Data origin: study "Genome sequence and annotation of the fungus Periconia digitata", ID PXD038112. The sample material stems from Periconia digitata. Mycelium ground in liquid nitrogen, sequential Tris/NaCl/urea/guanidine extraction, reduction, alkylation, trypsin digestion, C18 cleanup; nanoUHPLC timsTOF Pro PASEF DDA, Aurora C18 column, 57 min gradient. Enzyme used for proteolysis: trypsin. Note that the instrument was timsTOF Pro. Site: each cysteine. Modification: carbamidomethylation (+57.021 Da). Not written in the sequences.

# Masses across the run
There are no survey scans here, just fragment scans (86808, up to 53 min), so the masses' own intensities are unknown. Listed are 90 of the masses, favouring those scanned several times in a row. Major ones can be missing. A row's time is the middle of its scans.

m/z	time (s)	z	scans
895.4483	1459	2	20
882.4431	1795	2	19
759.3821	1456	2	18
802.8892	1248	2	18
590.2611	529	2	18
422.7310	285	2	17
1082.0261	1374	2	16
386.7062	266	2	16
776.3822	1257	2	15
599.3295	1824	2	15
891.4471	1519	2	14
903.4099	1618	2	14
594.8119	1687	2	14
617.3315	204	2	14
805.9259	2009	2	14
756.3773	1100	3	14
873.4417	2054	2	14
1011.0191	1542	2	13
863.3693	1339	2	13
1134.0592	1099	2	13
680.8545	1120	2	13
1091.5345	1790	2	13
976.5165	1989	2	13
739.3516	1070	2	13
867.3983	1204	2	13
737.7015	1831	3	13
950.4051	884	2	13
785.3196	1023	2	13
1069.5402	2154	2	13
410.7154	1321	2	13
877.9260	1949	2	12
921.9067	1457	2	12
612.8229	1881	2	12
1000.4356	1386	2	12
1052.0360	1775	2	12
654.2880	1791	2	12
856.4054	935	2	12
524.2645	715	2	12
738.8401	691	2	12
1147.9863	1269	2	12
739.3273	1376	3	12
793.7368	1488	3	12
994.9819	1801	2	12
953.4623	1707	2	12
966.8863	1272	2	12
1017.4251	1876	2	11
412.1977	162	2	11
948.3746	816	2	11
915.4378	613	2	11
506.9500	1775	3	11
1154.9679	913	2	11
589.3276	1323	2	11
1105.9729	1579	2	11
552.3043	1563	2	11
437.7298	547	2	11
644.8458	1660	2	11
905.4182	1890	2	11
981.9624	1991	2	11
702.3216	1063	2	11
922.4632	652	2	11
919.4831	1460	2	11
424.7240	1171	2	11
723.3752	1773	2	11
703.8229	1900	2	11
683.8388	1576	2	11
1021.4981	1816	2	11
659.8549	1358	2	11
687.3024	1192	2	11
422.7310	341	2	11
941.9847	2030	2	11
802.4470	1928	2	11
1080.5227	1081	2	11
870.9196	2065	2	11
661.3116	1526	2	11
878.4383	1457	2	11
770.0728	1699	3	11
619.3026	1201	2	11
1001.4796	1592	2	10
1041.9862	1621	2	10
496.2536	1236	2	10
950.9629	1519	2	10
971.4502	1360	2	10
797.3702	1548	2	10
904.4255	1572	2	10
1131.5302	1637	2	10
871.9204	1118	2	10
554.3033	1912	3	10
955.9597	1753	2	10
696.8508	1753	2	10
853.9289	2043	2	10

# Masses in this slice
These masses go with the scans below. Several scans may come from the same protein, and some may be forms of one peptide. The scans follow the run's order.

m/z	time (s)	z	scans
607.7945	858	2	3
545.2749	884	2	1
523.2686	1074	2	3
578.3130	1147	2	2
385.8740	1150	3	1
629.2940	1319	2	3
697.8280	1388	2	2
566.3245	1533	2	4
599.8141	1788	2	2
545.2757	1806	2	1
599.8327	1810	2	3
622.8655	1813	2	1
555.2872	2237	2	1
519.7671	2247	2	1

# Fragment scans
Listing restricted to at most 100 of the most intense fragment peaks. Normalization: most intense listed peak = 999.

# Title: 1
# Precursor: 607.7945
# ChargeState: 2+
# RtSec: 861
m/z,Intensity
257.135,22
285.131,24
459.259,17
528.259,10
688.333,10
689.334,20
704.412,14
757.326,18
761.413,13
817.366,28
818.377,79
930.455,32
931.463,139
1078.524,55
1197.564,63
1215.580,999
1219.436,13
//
Sequence: HFIEGGDLGNR
Assignment confidence: 90%
Not ruled out: n/a
Labelled peaks: 257.135 a(2) | 285.131 b(2) | 459.259 y(4) | 688.333 y(7) | 817.366 y(8) | 930.455 y(9)

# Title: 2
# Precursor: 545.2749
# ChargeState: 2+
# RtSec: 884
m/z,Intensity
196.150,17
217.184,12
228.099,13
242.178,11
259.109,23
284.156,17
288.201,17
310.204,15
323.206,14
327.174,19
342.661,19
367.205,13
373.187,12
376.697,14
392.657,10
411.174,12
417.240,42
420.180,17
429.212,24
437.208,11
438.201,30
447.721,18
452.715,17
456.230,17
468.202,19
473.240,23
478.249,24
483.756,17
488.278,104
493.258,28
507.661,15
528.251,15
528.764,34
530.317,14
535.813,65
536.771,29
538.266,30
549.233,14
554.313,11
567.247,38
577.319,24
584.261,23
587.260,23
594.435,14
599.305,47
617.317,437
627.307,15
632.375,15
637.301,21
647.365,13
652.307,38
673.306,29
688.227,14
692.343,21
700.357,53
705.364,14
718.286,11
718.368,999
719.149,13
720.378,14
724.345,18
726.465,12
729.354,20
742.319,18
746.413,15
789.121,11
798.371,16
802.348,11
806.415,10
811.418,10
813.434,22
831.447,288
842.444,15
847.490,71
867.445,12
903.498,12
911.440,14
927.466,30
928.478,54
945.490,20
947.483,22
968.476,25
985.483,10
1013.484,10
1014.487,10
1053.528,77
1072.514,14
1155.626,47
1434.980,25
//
Sequence: SGNLTEAELR
Assignment confidence: 99%
Not ruled out: n/a
Labelled peaks: 288.201 y(2) | 417.240 y(3) | 488.278 y(4) | 584.261 b(6)-H2O | 599.305 y(5)-H2O | 617.317 y(5) | 673.306 b(7) | 700.357 y(6)-H2O | 718.368 y(6) | 802.348 b(8) | 813.434 y(7)-H2O | 831.447 y(7) | 927.466 y(8)-H2O | 945.490 y(8) | 985.483 y(9)-NH3

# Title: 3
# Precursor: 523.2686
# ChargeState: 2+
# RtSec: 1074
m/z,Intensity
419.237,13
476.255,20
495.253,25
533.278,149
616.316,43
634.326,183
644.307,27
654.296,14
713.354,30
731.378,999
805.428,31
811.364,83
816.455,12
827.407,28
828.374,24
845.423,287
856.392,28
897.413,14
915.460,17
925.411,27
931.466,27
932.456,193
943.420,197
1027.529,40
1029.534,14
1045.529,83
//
Sequence: LSNPTGGFRP
Assignment confidence: 99%
Not ruled out: n/a
Labelled peaks: 419.237 y(3) | 476.255 y(4) | 495.253 b(5)-H2O | 533.278 y(5) | 616.316 y(6)-H2O | 634.326 y(6) | 731.378 y(7) | 827.407 y(8)-H2O | 845.423 y(8) | 932.456 y(9) | 1045.529 p

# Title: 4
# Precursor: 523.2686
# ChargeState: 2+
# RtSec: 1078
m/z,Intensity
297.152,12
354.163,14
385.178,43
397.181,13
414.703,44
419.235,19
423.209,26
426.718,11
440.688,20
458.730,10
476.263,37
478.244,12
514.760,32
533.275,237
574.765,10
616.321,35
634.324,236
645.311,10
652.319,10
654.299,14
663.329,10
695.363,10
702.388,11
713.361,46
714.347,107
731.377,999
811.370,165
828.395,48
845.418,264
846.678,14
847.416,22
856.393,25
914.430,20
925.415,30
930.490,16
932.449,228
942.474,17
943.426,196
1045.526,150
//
The same precursor as scan 3 and at about the same time. Recurring here: scan 3's y(3), y(4), y(5), y(6), y(7), y(8) and y(9).
Sequence: LSNPTGGFRP
Assignment confidence: 99%
Not ruled out: n/a
Labelled peaks: 297.152 b(3)-H2O | 414.703 y(8)-NH3²⁺ | 419.235 y(3) | 423.209 y(8)²⁺ | 476.263 y(4) | 514.760 p-NH3²⁺ | 533.275 y(5) | 616.321 y(6)-H2O | 634.324 y(6) | 713.361 y(7)-H2O | 714.347 y(7)-NH3 | 731.377 y(7) | 828.395 y(8)-NH3 | 845.418 y(8) | 914.430 y(9)-H2O | 932.449 y(9) | 1045.526 p

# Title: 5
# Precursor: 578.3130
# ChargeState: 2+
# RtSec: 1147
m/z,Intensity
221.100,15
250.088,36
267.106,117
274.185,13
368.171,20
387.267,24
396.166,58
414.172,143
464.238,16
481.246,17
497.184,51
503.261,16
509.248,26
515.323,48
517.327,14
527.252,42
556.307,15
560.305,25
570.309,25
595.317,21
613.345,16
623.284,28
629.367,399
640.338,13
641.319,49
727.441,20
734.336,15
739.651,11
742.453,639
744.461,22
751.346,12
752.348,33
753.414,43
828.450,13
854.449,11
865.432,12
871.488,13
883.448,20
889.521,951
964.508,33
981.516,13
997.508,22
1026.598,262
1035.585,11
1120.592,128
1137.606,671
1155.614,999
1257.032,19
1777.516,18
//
Sequence: EHFINQLVR
Assignment confidence: 99%
Not ruled out: n/a
Labelled peaks: 267.106 b(2) | 274.185 y(2) | 387.267 y(3) | 396.166 b(3)-H2O | 414.172 b(3) | 509.248 b(4)-H2O | 515.323 y(4) | 527.252 b(4) | 623.284 b(5)-H2O | 629.367 y(5) | 742.453 y(6) | 751.346 b(6)-H2O | 752.348 b(6)-NH3 | 865.432 b(7)-NH3 | 889.521 y(7) | 981.516 b(8) | 1026.598 y(8) | 1155.614 p

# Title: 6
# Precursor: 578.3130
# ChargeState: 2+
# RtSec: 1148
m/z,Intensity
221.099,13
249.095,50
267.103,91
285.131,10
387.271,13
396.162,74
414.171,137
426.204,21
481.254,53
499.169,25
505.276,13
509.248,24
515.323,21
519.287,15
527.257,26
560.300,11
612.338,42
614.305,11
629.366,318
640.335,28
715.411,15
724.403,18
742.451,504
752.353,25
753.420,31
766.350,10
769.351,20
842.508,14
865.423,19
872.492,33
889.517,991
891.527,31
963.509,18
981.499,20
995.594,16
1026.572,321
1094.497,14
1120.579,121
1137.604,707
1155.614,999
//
Same precursor as scan 5 and at about the same time. The peaks in common include that scan's b(3), b(4), b(8), y(3), y(4), y(5), y(6) and y(7).
Sequence: EHFINQLVR
Assignment confidence: 99%
Not ruled out: n/a
Labelled peaks: 249.095 b(2)-H2O | 267.103 b(2) | 285.131 int(HF) | 387.271 y(3) | 396.162 b(3)-H2O | 414.171 b(3) | 505.276 y(8)-NH3²⁺ | 509.248 b(4)-H2O | 515.323 y(4) | 527.257 b(4) | 612.338 y(5)-NH3 | 629.366 y(5) | 742.451 y(6) | 769.351 b(6) | 865.423 b(7)-NH3 | 872.492 y(7)-NH3 | 889.517 y(7) | 963.509 b(8)-H2O | 981.499 b(8) | 1026.572 y(8) | 1155.614 p

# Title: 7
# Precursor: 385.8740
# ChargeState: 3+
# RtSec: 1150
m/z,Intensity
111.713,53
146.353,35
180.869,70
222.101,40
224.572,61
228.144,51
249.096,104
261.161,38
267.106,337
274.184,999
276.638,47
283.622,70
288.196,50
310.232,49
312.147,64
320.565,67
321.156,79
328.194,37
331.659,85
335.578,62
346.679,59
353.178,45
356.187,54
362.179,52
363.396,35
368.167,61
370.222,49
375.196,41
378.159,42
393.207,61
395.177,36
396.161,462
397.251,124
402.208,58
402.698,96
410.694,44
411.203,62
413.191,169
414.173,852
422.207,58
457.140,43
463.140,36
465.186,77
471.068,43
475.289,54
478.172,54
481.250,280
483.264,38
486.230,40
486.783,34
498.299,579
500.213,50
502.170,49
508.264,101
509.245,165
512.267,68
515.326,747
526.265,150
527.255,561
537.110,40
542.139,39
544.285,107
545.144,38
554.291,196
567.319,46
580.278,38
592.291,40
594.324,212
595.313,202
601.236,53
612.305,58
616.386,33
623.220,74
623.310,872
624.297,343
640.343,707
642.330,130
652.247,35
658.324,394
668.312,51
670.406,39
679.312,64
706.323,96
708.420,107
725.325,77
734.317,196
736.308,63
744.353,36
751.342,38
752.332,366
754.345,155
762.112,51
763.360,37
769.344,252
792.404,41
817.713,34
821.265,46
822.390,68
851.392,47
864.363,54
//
The same neutral mass as scan 5, at another charge and at about the same time. The peaks in common include scan 5's b(2), b(3), b(4), y(2) and y(4).
Sequence: EHFINQLVR
Assignment confidence: 90%
Not ruled out: n/a
Labelled peaks: 249.096 b(2)-H2O | 267.106 b(2) | 274.184 y(2) | 312.147 b(5)-H2O²⁺ | 321.156 b(5)²⁺ | 356.187 int(INQ) | 375.196 int(FIN) | 396.161 b(3)-H2O | 414.173 b(3) | 498.299 y(4)-NH3 | 509.245 b(4)-H2O | 515.326 y(4) | 527.255 b(4) | 751.342 b(6)-H2O | 752.332 b(6)-NH3

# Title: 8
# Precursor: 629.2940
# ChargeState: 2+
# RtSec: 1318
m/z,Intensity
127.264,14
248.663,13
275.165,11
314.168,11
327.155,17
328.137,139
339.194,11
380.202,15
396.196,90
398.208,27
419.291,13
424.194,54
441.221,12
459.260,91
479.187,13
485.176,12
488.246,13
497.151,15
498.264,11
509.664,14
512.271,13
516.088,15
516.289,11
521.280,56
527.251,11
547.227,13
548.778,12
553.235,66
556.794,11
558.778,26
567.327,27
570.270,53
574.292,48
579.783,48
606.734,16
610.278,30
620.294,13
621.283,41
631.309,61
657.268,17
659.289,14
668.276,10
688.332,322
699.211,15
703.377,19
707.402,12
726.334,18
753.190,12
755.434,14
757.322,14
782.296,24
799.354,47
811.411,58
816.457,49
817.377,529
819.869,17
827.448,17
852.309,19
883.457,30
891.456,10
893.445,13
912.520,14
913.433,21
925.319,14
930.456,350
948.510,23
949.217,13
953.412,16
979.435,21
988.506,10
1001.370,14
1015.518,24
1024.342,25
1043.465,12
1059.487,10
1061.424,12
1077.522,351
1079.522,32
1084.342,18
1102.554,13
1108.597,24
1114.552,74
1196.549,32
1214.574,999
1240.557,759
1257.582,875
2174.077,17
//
Compared with scan 1, this peptide measures about 43.00 Da heavier. Shared peaks include that scan's y(4), y(7), y(8) and y(9). Moved by the same mass: that scan's b(2) to 328.137.
Sequence: (carb)-HFIEGGDLGNR
Assignment confidence: 85%
Not ruled out: none of these - 15%
Labelled peaks: 328.137 b(2) | 441.221 b(3) | 459.260 y(4) | 570.270 b(4) | 574.292 y(5) | 620.294 p-H2O²⁺ | 631.309 y(6) | 688.332 y(7) | 799.354 y(8)-H2O | 817.377 y(8) | 913.433 y(9)-NH3 | 930.456 y(9) | 1077.522 y(10) | 1257.582 p

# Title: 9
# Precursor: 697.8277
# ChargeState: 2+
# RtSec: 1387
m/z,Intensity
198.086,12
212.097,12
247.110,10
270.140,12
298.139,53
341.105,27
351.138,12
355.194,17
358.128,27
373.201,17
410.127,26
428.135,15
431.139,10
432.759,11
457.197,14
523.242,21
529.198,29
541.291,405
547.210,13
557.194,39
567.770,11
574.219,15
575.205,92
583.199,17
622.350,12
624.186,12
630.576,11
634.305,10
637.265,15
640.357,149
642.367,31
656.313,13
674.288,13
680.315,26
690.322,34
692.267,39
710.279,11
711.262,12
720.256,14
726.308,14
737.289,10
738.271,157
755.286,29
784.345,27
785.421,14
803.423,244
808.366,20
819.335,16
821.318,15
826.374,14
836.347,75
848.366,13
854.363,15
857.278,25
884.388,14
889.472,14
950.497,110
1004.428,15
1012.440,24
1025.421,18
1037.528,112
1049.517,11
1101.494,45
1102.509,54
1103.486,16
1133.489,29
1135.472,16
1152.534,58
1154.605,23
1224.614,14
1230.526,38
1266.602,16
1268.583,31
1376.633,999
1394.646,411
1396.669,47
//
Sequence: QNDSFYVPAEPK
Assignment confidence: 99%
Not ruled out: n/a
Labelled peaks: 298.139 int(PAE) | 341.105 b(3)-NH3 | 355.194 y(3)-H2O | 358.128 b(3) | 373.201 y(3) | 428.135 b(4)-NH3 | 541.291 y(5) | 567.770 y(10)-H2O²⁺ | 574.219 b(5)-H2O | 575.205 b(5)-NH3 | 622.350 y(6)-H2O | 640.357 y(6) | 737.289 b(6)-H2O | 738.271 b(6)-NH3 | 755.286 b(6) | 785.421 y(7)-H2O | 803.423 y(7) | 836.347 b(7)-H2O | 854.363 b(7) | 950.497 y(8) | 1004.428 b(9)-H2O | 1037.528 y(9) | 1133.489 b(10)-H2O | 1152.534 y(10) | 1230.526 b(11)-H2O | 1266.602 y(11) | 1394.646 p

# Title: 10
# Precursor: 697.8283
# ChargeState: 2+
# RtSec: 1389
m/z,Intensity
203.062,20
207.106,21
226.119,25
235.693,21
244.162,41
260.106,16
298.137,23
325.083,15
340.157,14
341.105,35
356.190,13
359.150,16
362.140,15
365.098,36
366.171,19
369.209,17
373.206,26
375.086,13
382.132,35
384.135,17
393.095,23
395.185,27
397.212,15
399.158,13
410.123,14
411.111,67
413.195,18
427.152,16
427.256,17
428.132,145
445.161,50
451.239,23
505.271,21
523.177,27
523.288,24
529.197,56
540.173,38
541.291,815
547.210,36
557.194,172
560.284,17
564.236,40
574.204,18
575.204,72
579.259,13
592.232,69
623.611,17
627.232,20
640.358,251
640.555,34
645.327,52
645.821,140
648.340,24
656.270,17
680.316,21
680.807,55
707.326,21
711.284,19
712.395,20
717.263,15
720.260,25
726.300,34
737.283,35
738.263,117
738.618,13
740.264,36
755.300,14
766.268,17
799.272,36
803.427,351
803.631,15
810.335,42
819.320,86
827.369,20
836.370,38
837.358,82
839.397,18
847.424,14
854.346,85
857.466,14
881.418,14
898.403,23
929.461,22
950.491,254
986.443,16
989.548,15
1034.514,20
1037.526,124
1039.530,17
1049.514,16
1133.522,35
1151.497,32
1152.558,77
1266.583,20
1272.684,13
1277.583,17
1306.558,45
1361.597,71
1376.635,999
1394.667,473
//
Same precursor as scan 9 and at about the same time. Shared peaks include that scan's y(3), y(5), y(6), y(7), y(8), y(9), y(10) and y(11).
Sequence: QNDSFYVPAEPK
Assignment confidence: 99%
Not ruled out: n/a
Labelled peaks: 244.162 y(2) | 298.137 int(PAE) | 341.105 b(3)-NH3 | 373.206 y(3) | 427.152 b(4)-H2O | 428.132 b(4)-NH3 | 445.161 b(4) | 523.288 y(5)-H2O | 541.291 y(5) | 564.236 a(5) | 575.204 b(5)-NH3 | 592.232 b(5) | 640.358 y(6) | 737.283 b(6)-H2O | 738.263 b(6)-NH3 | 755.300 b(6) | 803.427 y(7) | 836.370 b(7)-H2O | 837.358 b(7)-NH3 | 854.346 b(7) | 950.491 y(8) | 1037.526 y(9) | 1151.497 b(10) | 1152.558 y(10) | 1266.583 y(11)

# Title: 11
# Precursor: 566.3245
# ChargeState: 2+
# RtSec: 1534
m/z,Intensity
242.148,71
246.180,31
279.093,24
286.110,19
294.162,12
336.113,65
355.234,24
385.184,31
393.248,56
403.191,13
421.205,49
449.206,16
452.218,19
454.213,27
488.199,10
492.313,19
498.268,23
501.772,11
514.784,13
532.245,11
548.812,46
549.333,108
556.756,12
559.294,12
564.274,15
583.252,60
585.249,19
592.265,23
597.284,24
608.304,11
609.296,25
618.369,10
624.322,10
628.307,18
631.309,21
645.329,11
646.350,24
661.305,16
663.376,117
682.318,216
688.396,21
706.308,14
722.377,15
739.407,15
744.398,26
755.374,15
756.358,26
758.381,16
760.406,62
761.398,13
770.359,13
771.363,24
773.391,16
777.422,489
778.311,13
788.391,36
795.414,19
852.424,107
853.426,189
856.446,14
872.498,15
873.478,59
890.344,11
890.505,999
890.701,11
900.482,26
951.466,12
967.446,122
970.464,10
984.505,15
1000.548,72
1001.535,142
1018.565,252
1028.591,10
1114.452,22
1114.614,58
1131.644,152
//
Sequence: LQINNGVFVK
Assignment confidence: 99%
Not ruled out: n/a
Labelled peaks: 242.148 b(2) | 246.180 y(2) | 355.234 b(3) | 385.184 int(NNGV) | 393.248 y(3) | 492.313 y(4) | 549.333 y(5) | 646.350 y(6)-NH3 | 663.376 y(6) | 722.377 b(7)-NH3 | 739.407 b(7) | 777.422 y(7) | 873.478 y(8)-NH3 | 890.505 y(8) | 1001.535 y(9)-NH3 | 1018.565 y(9) | 1131.644 p

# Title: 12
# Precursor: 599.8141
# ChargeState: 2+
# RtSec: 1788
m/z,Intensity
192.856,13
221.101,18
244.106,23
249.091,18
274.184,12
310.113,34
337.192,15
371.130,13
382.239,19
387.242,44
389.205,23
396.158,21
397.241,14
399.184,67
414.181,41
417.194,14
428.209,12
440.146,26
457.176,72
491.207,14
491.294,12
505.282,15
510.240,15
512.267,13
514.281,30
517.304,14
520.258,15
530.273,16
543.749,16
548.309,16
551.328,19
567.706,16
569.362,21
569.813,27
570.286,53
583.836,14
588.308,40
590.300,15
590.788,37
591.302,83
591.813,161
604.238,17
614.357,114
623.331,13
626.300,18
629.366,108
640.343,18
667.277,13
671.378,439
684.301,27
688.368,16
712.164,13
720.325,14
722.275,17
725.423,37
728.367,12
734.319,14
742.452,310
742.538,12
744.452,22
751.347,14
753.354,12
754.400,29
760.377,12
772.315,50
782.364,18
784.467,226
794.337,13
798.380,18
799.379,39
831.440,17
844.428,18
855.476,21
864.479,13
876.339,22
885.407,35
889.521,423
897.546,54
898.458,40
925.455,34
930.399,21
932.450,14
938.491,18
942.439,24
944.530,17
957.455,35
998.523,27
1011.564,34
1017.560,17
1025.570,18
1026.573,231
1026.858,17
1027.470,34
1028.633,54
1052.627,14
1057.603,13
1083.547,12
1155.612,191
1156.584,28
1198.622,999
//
Relative to scan 5, this peptide measures about 43.00 Da heavier. Recurring here: that scan's y(2), y(5), y(6) and y(7). Moved by the same mass: scan 5's b(2) to 310.113, b(3) to 457.176.
Sequence: (carb)-EHFINQLVR
Assignment confidence: 65%
Not ruled out: none of these - 35%
Labelled peaks: 274.184 y(2) | 310.113 b(2) | 457.176 b(3) | 505.282 y(8)-NH3²⁺ | 591.302 p-NH3²⁺ | 629.366 y(5) | 667.277 b(5)-NH3 | 684.301 b(5) | 725.423 y(6)-NH3 | 742.452 y(6) | 794.337 b(6)-H2O | 889.521 y(7) | 925.455 b(7) | 1026.573 y(8) | 1198.622 p

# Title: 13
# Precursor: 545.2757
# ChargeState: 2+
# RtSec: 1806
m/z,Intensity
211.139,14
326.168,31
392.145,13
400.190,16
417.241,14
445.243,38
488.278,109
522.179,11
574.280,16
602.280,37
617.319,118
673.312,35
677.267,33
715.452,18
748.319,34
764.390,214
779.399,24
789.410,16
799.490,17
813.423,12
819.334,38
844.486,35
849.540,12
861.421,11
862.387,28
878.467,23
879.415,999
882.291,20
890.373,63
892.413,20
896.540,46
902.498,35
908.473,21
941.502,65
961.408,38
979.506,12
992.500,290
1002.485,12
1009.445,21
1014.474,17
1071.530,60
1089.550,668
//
Sequence: PIDFEALER
Assignment confidence: 90%
Not ruled out: n/a
Labelled peaks: 211.139 b(2) | 326.168 b(3) | 417.241 y(3) | 488.278 y(4) | 574.280 a(5) | 602.280 b(5) | 617.319 y(5) | 673.312 b(6) | 764.390 y(6) | 862.387 y(7)-NH3 | 879.415 y(7) | 992.500 y(8) | 1089.550 p

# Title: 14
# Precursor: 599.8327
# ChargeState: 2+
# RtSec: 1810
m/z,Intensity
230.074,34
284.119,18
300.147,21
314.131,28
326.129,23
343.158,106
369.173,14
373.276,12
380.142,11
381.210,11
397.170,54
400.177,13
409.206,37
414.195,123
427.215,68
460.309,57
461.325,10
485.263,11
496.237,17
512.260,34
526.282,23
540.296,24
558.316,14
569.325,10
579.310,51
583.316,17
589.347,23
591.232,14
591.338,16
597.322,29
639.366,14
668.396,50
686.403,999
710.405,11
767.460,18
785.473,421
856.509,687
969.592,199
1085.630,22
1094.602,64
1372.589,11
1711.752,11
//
Sequence: NDIAVPESILK
Assignment confidence: 99%
Not ruled out: n/a
Labelled peaks: 230.074 b(2) | 314.131 int(PES) | 326.129 b(3)-NH3 | 343.158 b(3) | 373.276 y(3) | 397.170 b(4)-NH3 | 414.195 b(4) | 427.215 int(PESI) | 460.309 y(4) | 496.237 b(5)-NH3 | 540.296 int(PESIL) | 589.347 y(5) | 668.396 y(6)-H2O | 686.403 y(6) | 767.460 y(7)-H2O | 785.473 y(7) | 856.509 y(8) | 969.592 y(9)

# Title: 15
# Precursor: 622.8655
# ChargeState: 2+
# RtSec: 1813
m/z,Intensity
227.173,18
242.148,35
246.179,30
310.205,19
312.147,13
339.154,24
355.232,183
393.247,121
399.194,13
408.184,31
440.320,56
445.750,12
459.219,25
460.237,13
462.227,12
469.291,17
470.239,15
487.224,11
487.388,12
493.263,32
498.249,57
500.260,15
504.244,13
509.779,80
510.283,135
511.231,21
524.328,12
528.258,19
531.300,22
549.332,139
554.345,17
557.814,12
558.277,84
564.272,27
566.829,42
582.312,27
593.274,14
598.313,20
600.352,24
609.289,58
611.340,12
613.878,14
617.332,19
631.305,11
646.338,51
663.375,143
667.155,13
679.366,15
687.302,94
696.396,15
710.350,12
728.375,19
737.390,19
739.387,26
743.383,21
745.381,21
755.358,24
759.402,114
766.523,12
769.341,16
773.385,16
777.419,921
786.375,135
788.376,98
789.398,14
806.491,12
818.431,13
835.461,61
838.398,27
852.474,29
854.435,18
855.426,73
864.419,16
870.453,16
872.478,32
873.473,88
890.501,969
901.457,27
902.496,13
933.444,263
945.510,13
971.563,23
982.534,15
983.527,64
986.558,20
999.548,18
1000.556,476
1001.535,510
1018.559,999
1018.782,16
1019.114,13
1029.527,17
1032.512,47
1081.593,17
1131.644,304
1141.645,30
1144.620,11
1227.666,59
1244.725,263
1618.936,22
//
Relative to scan 11, the neutral mass is about 113.08 Da heavier. Shared peaks include scan 11's y(2), y(3), y(5), y(6), y(7), y(8) and y(9). Shifted by that mass: that scan's b(2) to 355.232 (b(3) here), b(7) to 852.474 (b(8) here).
Sequence: LLQINNGVFVK
Assignment confidence: 99%
Not ruled out: n/a
Labelled peaks: 227.173 b(2) | 242.148 int(LQ) | 246.179 y(2) | 355.232 b(3) | 393.247 y(3) | 399.194 int(INNG) | 445.750 y(8)²⁺ | 509.779 y(9)²⁺ | 549.332 y(5) | 557.814 y(10)-NH3²⁺ | 663.375 y(6) | 679.366 b(6)-NH3 | 696.396 b(6) | 777.419 y(7) | 835.461 b(8)-NH3 | 852.474 b(8) | 873.473 y(8)-NH3 | 890.501 y(8) | 971.563 a(9) | 982.534 b(9)-NH3 | 999.548 b(9) | 1001.535 y(9)-NH3 | 1018.559 y(9) | 1081.593 b(10)-NH3 | 1131.644 y(10) | 1244.725 p

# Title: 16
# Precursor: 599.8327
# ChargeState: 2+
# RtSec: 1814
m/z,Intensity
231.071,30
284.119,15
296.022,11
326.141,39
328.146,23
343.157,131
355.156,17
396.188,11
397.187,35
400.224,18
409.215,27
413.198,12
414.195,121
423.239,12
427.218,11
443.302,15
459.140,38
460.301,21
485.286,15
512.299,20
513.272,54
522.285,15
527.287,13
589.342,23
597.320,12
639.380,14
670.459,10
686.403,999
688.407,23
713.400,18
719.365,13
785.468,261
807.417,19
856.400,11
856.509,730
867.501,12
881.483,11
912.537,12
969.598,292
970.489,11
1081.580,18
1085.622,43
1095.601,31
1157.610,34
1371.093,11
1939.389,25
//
Same precursor as scan 14 and at about the same time. Shared peaks include scan 14's b(3), b(4), y(4), y(5), y(6), y(7), y(8) and y(9).
Sequence: NDIAVPESILK
Assignment confidence: 90%
Not ruled out: n/a
Labelled peaks: 343.157 b(3) | 396.188 b(4)-H2O | 413.198 int(VPES) | 414.195 b(4) | 427.218 int(PESI) | 460.301 y(4) | 513.272 b(5) | 589.342 y(5) | 686.403 y(6) | 785.468 y(7) | 856.509 y(8) | 969.598 y(9)

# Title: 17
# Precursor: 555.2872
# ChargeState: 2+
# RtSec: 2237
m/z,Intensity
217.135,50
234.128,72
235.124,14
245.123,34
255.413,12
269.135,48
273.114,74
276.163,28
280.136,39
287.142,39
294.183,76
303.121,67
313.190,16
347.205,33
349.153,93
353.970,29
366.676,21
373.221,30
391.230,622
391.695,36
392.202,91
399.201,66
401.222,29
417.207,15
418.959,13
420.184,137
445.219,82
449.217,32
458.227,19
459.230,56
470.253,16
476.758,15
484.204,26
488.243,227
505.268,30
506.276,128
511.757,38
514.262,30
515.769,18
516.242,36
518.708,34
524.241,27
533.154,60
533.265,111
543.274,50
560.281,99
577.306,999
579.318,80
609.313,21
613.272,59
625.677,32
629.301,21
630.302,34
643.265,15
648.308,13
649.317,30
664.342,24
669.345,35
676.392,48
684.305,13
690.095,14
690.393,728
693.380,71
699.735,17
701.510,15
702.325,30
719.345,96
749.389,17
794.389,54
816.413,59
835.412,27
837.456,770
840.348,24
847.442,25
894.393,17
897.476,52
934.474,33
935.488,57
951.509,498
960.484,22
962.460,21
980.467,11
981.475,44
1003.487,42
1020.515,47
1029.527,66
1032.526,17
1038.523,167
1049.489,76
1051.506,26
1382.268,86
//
Sequence: ASNFLWPFK
Assignment confidence: 99%
Not ruled out: n/a
Labelled peaks: 245.123 a(3) | 273.114 b(3) | 294.183 y(2) | 373.221 y(3)-H2O | 391.230 y(3) | 420.184 b(4) | 516.242 b(5)-NH3 | 533.265 b(5) | 560.281 y(4)-NH3 | 577.306 y(4) | 690.393 y(5) | 702.325 b(6)-NH3 | 719.345 b(6) | 816.413 b(7) | 837.456 y(6) | 934.474 y(7)-NH3 | 951.509 y(7) | 1020.515 y(8)-H2O | 1038.523 y(8)

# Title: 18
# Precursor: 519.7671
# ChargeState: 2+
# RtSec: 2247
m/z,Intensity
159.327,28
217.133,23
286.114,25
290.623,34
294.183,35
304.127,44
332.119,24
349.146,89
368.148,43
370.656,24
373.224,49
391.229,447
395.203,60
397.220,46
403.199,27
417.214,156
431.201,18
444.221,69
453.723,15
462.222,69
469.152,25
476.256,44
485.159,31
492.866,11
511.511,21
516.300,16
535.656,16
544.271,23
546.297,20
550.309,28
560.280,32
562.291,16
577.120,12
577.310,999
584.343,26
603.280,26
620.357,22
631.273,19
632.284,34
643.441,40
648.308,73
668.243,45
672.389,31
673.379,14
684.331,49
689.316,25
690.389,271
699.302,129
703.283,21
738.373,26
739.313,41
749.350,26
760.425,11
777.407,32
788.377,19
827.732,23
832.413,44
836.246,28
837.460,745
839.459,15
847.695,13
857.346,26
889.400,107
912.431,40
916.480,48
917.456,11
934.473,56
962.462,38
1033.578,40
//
Against scan 17, the neutral mass is about 71.04 Da lighter. Shared peaks include scan 17's y(2), y(3), y(4), y(5) and y(6). Moved by the same mass: that scan's b(4) to 349.146 (b(3) here), b(5) to 462.222 (b(4) here), b(6) to 648.308 (b(5) here).
Sequence: SNFLWPFK
Assignment confidence: 99%
Not ruled out: n/a
Labelled peaks: 294.183 y(2) | 332.119 b(3)-NH3 | 349.146 b(3) | 391.229 y(3) | 397.220 int(LWP) | 431.201 int(WPF) | 444.221 b(4)-H2O | 462.222 b(4) | 476.256 y(7)²⁺ | 560.280 y(4)-NH3 | 577.310 y(4) | 631.273 b(5)-NH3 | 648.308 b(5) | 673.379 y(5)-NH3 | 690.389 y(5) | 837.460 y(6) | 934.473 y(7)-NH3

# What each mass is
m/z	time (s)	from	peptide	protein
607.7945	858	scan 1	HFIEGGDLGNR	60S ribosomal protein L7 (A0A9W4U888)
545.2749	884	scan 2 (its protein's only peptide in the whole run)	SGNLTEAELR	EF-hand domain-containing protein (A0A9W4U8K9) (rests on one peptide)
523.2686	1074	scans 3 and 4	LSNPTGGFRP	60S ribosomal protein L7 (A0A9W4U888)
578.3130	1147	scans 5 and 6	EHFINQLVR	60S ribosomal protein L7 (A0A9W4U888)
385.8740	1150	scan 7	EHFINQLVR	60S ribosomal protein L7 (A0A9W4U888)
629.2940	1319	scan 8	(carb)-HFIEGGDLGNR	60S ribosomal protein L7 (A0A9W4U888)
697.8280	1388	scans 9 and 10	QNDSFYVPAEPK	60S ribosomal protein L7 (A0A9W4U888)
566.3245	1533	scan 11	LQINNGVFVK	60S ribosomal protein L7 (A0A9W4U888)
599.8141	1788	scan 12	(carb)-EHFINQLVR (uncertain)	60S ribosomal protein L7 (A0A9W4U888), if the peptide is right
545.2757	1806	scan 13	PIDFEALER	-
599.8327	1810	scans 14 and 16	NDIAVPESILK	60S ribosomal protein L7 (A0A9W4U888)
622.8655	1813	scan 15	LLQINNGVFVK	60S ribosomal protein L7 (A0A9W4U888)
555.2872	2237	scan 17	ASNFLWPFK	60S ribosomal protein L7 (A0A9W4U888)
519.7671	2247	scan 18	SNFLWPFK	60S ribosomal protein L7 (A0A9W4U888)

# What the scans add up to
- Scans 1, 3, 4, 5, 6, 7, 8, 9, 10, 11, 14, 15, 16, 17 and 18: 9 peptides of 60S ribosomal protein L7 (PDIGIT_LOCUS3880, A0A9W4U888). These scans cover residues 35-45, 102-113, 139-149, 229-247 and 252-271 of its 274 residues. Scan 12 may belong here too.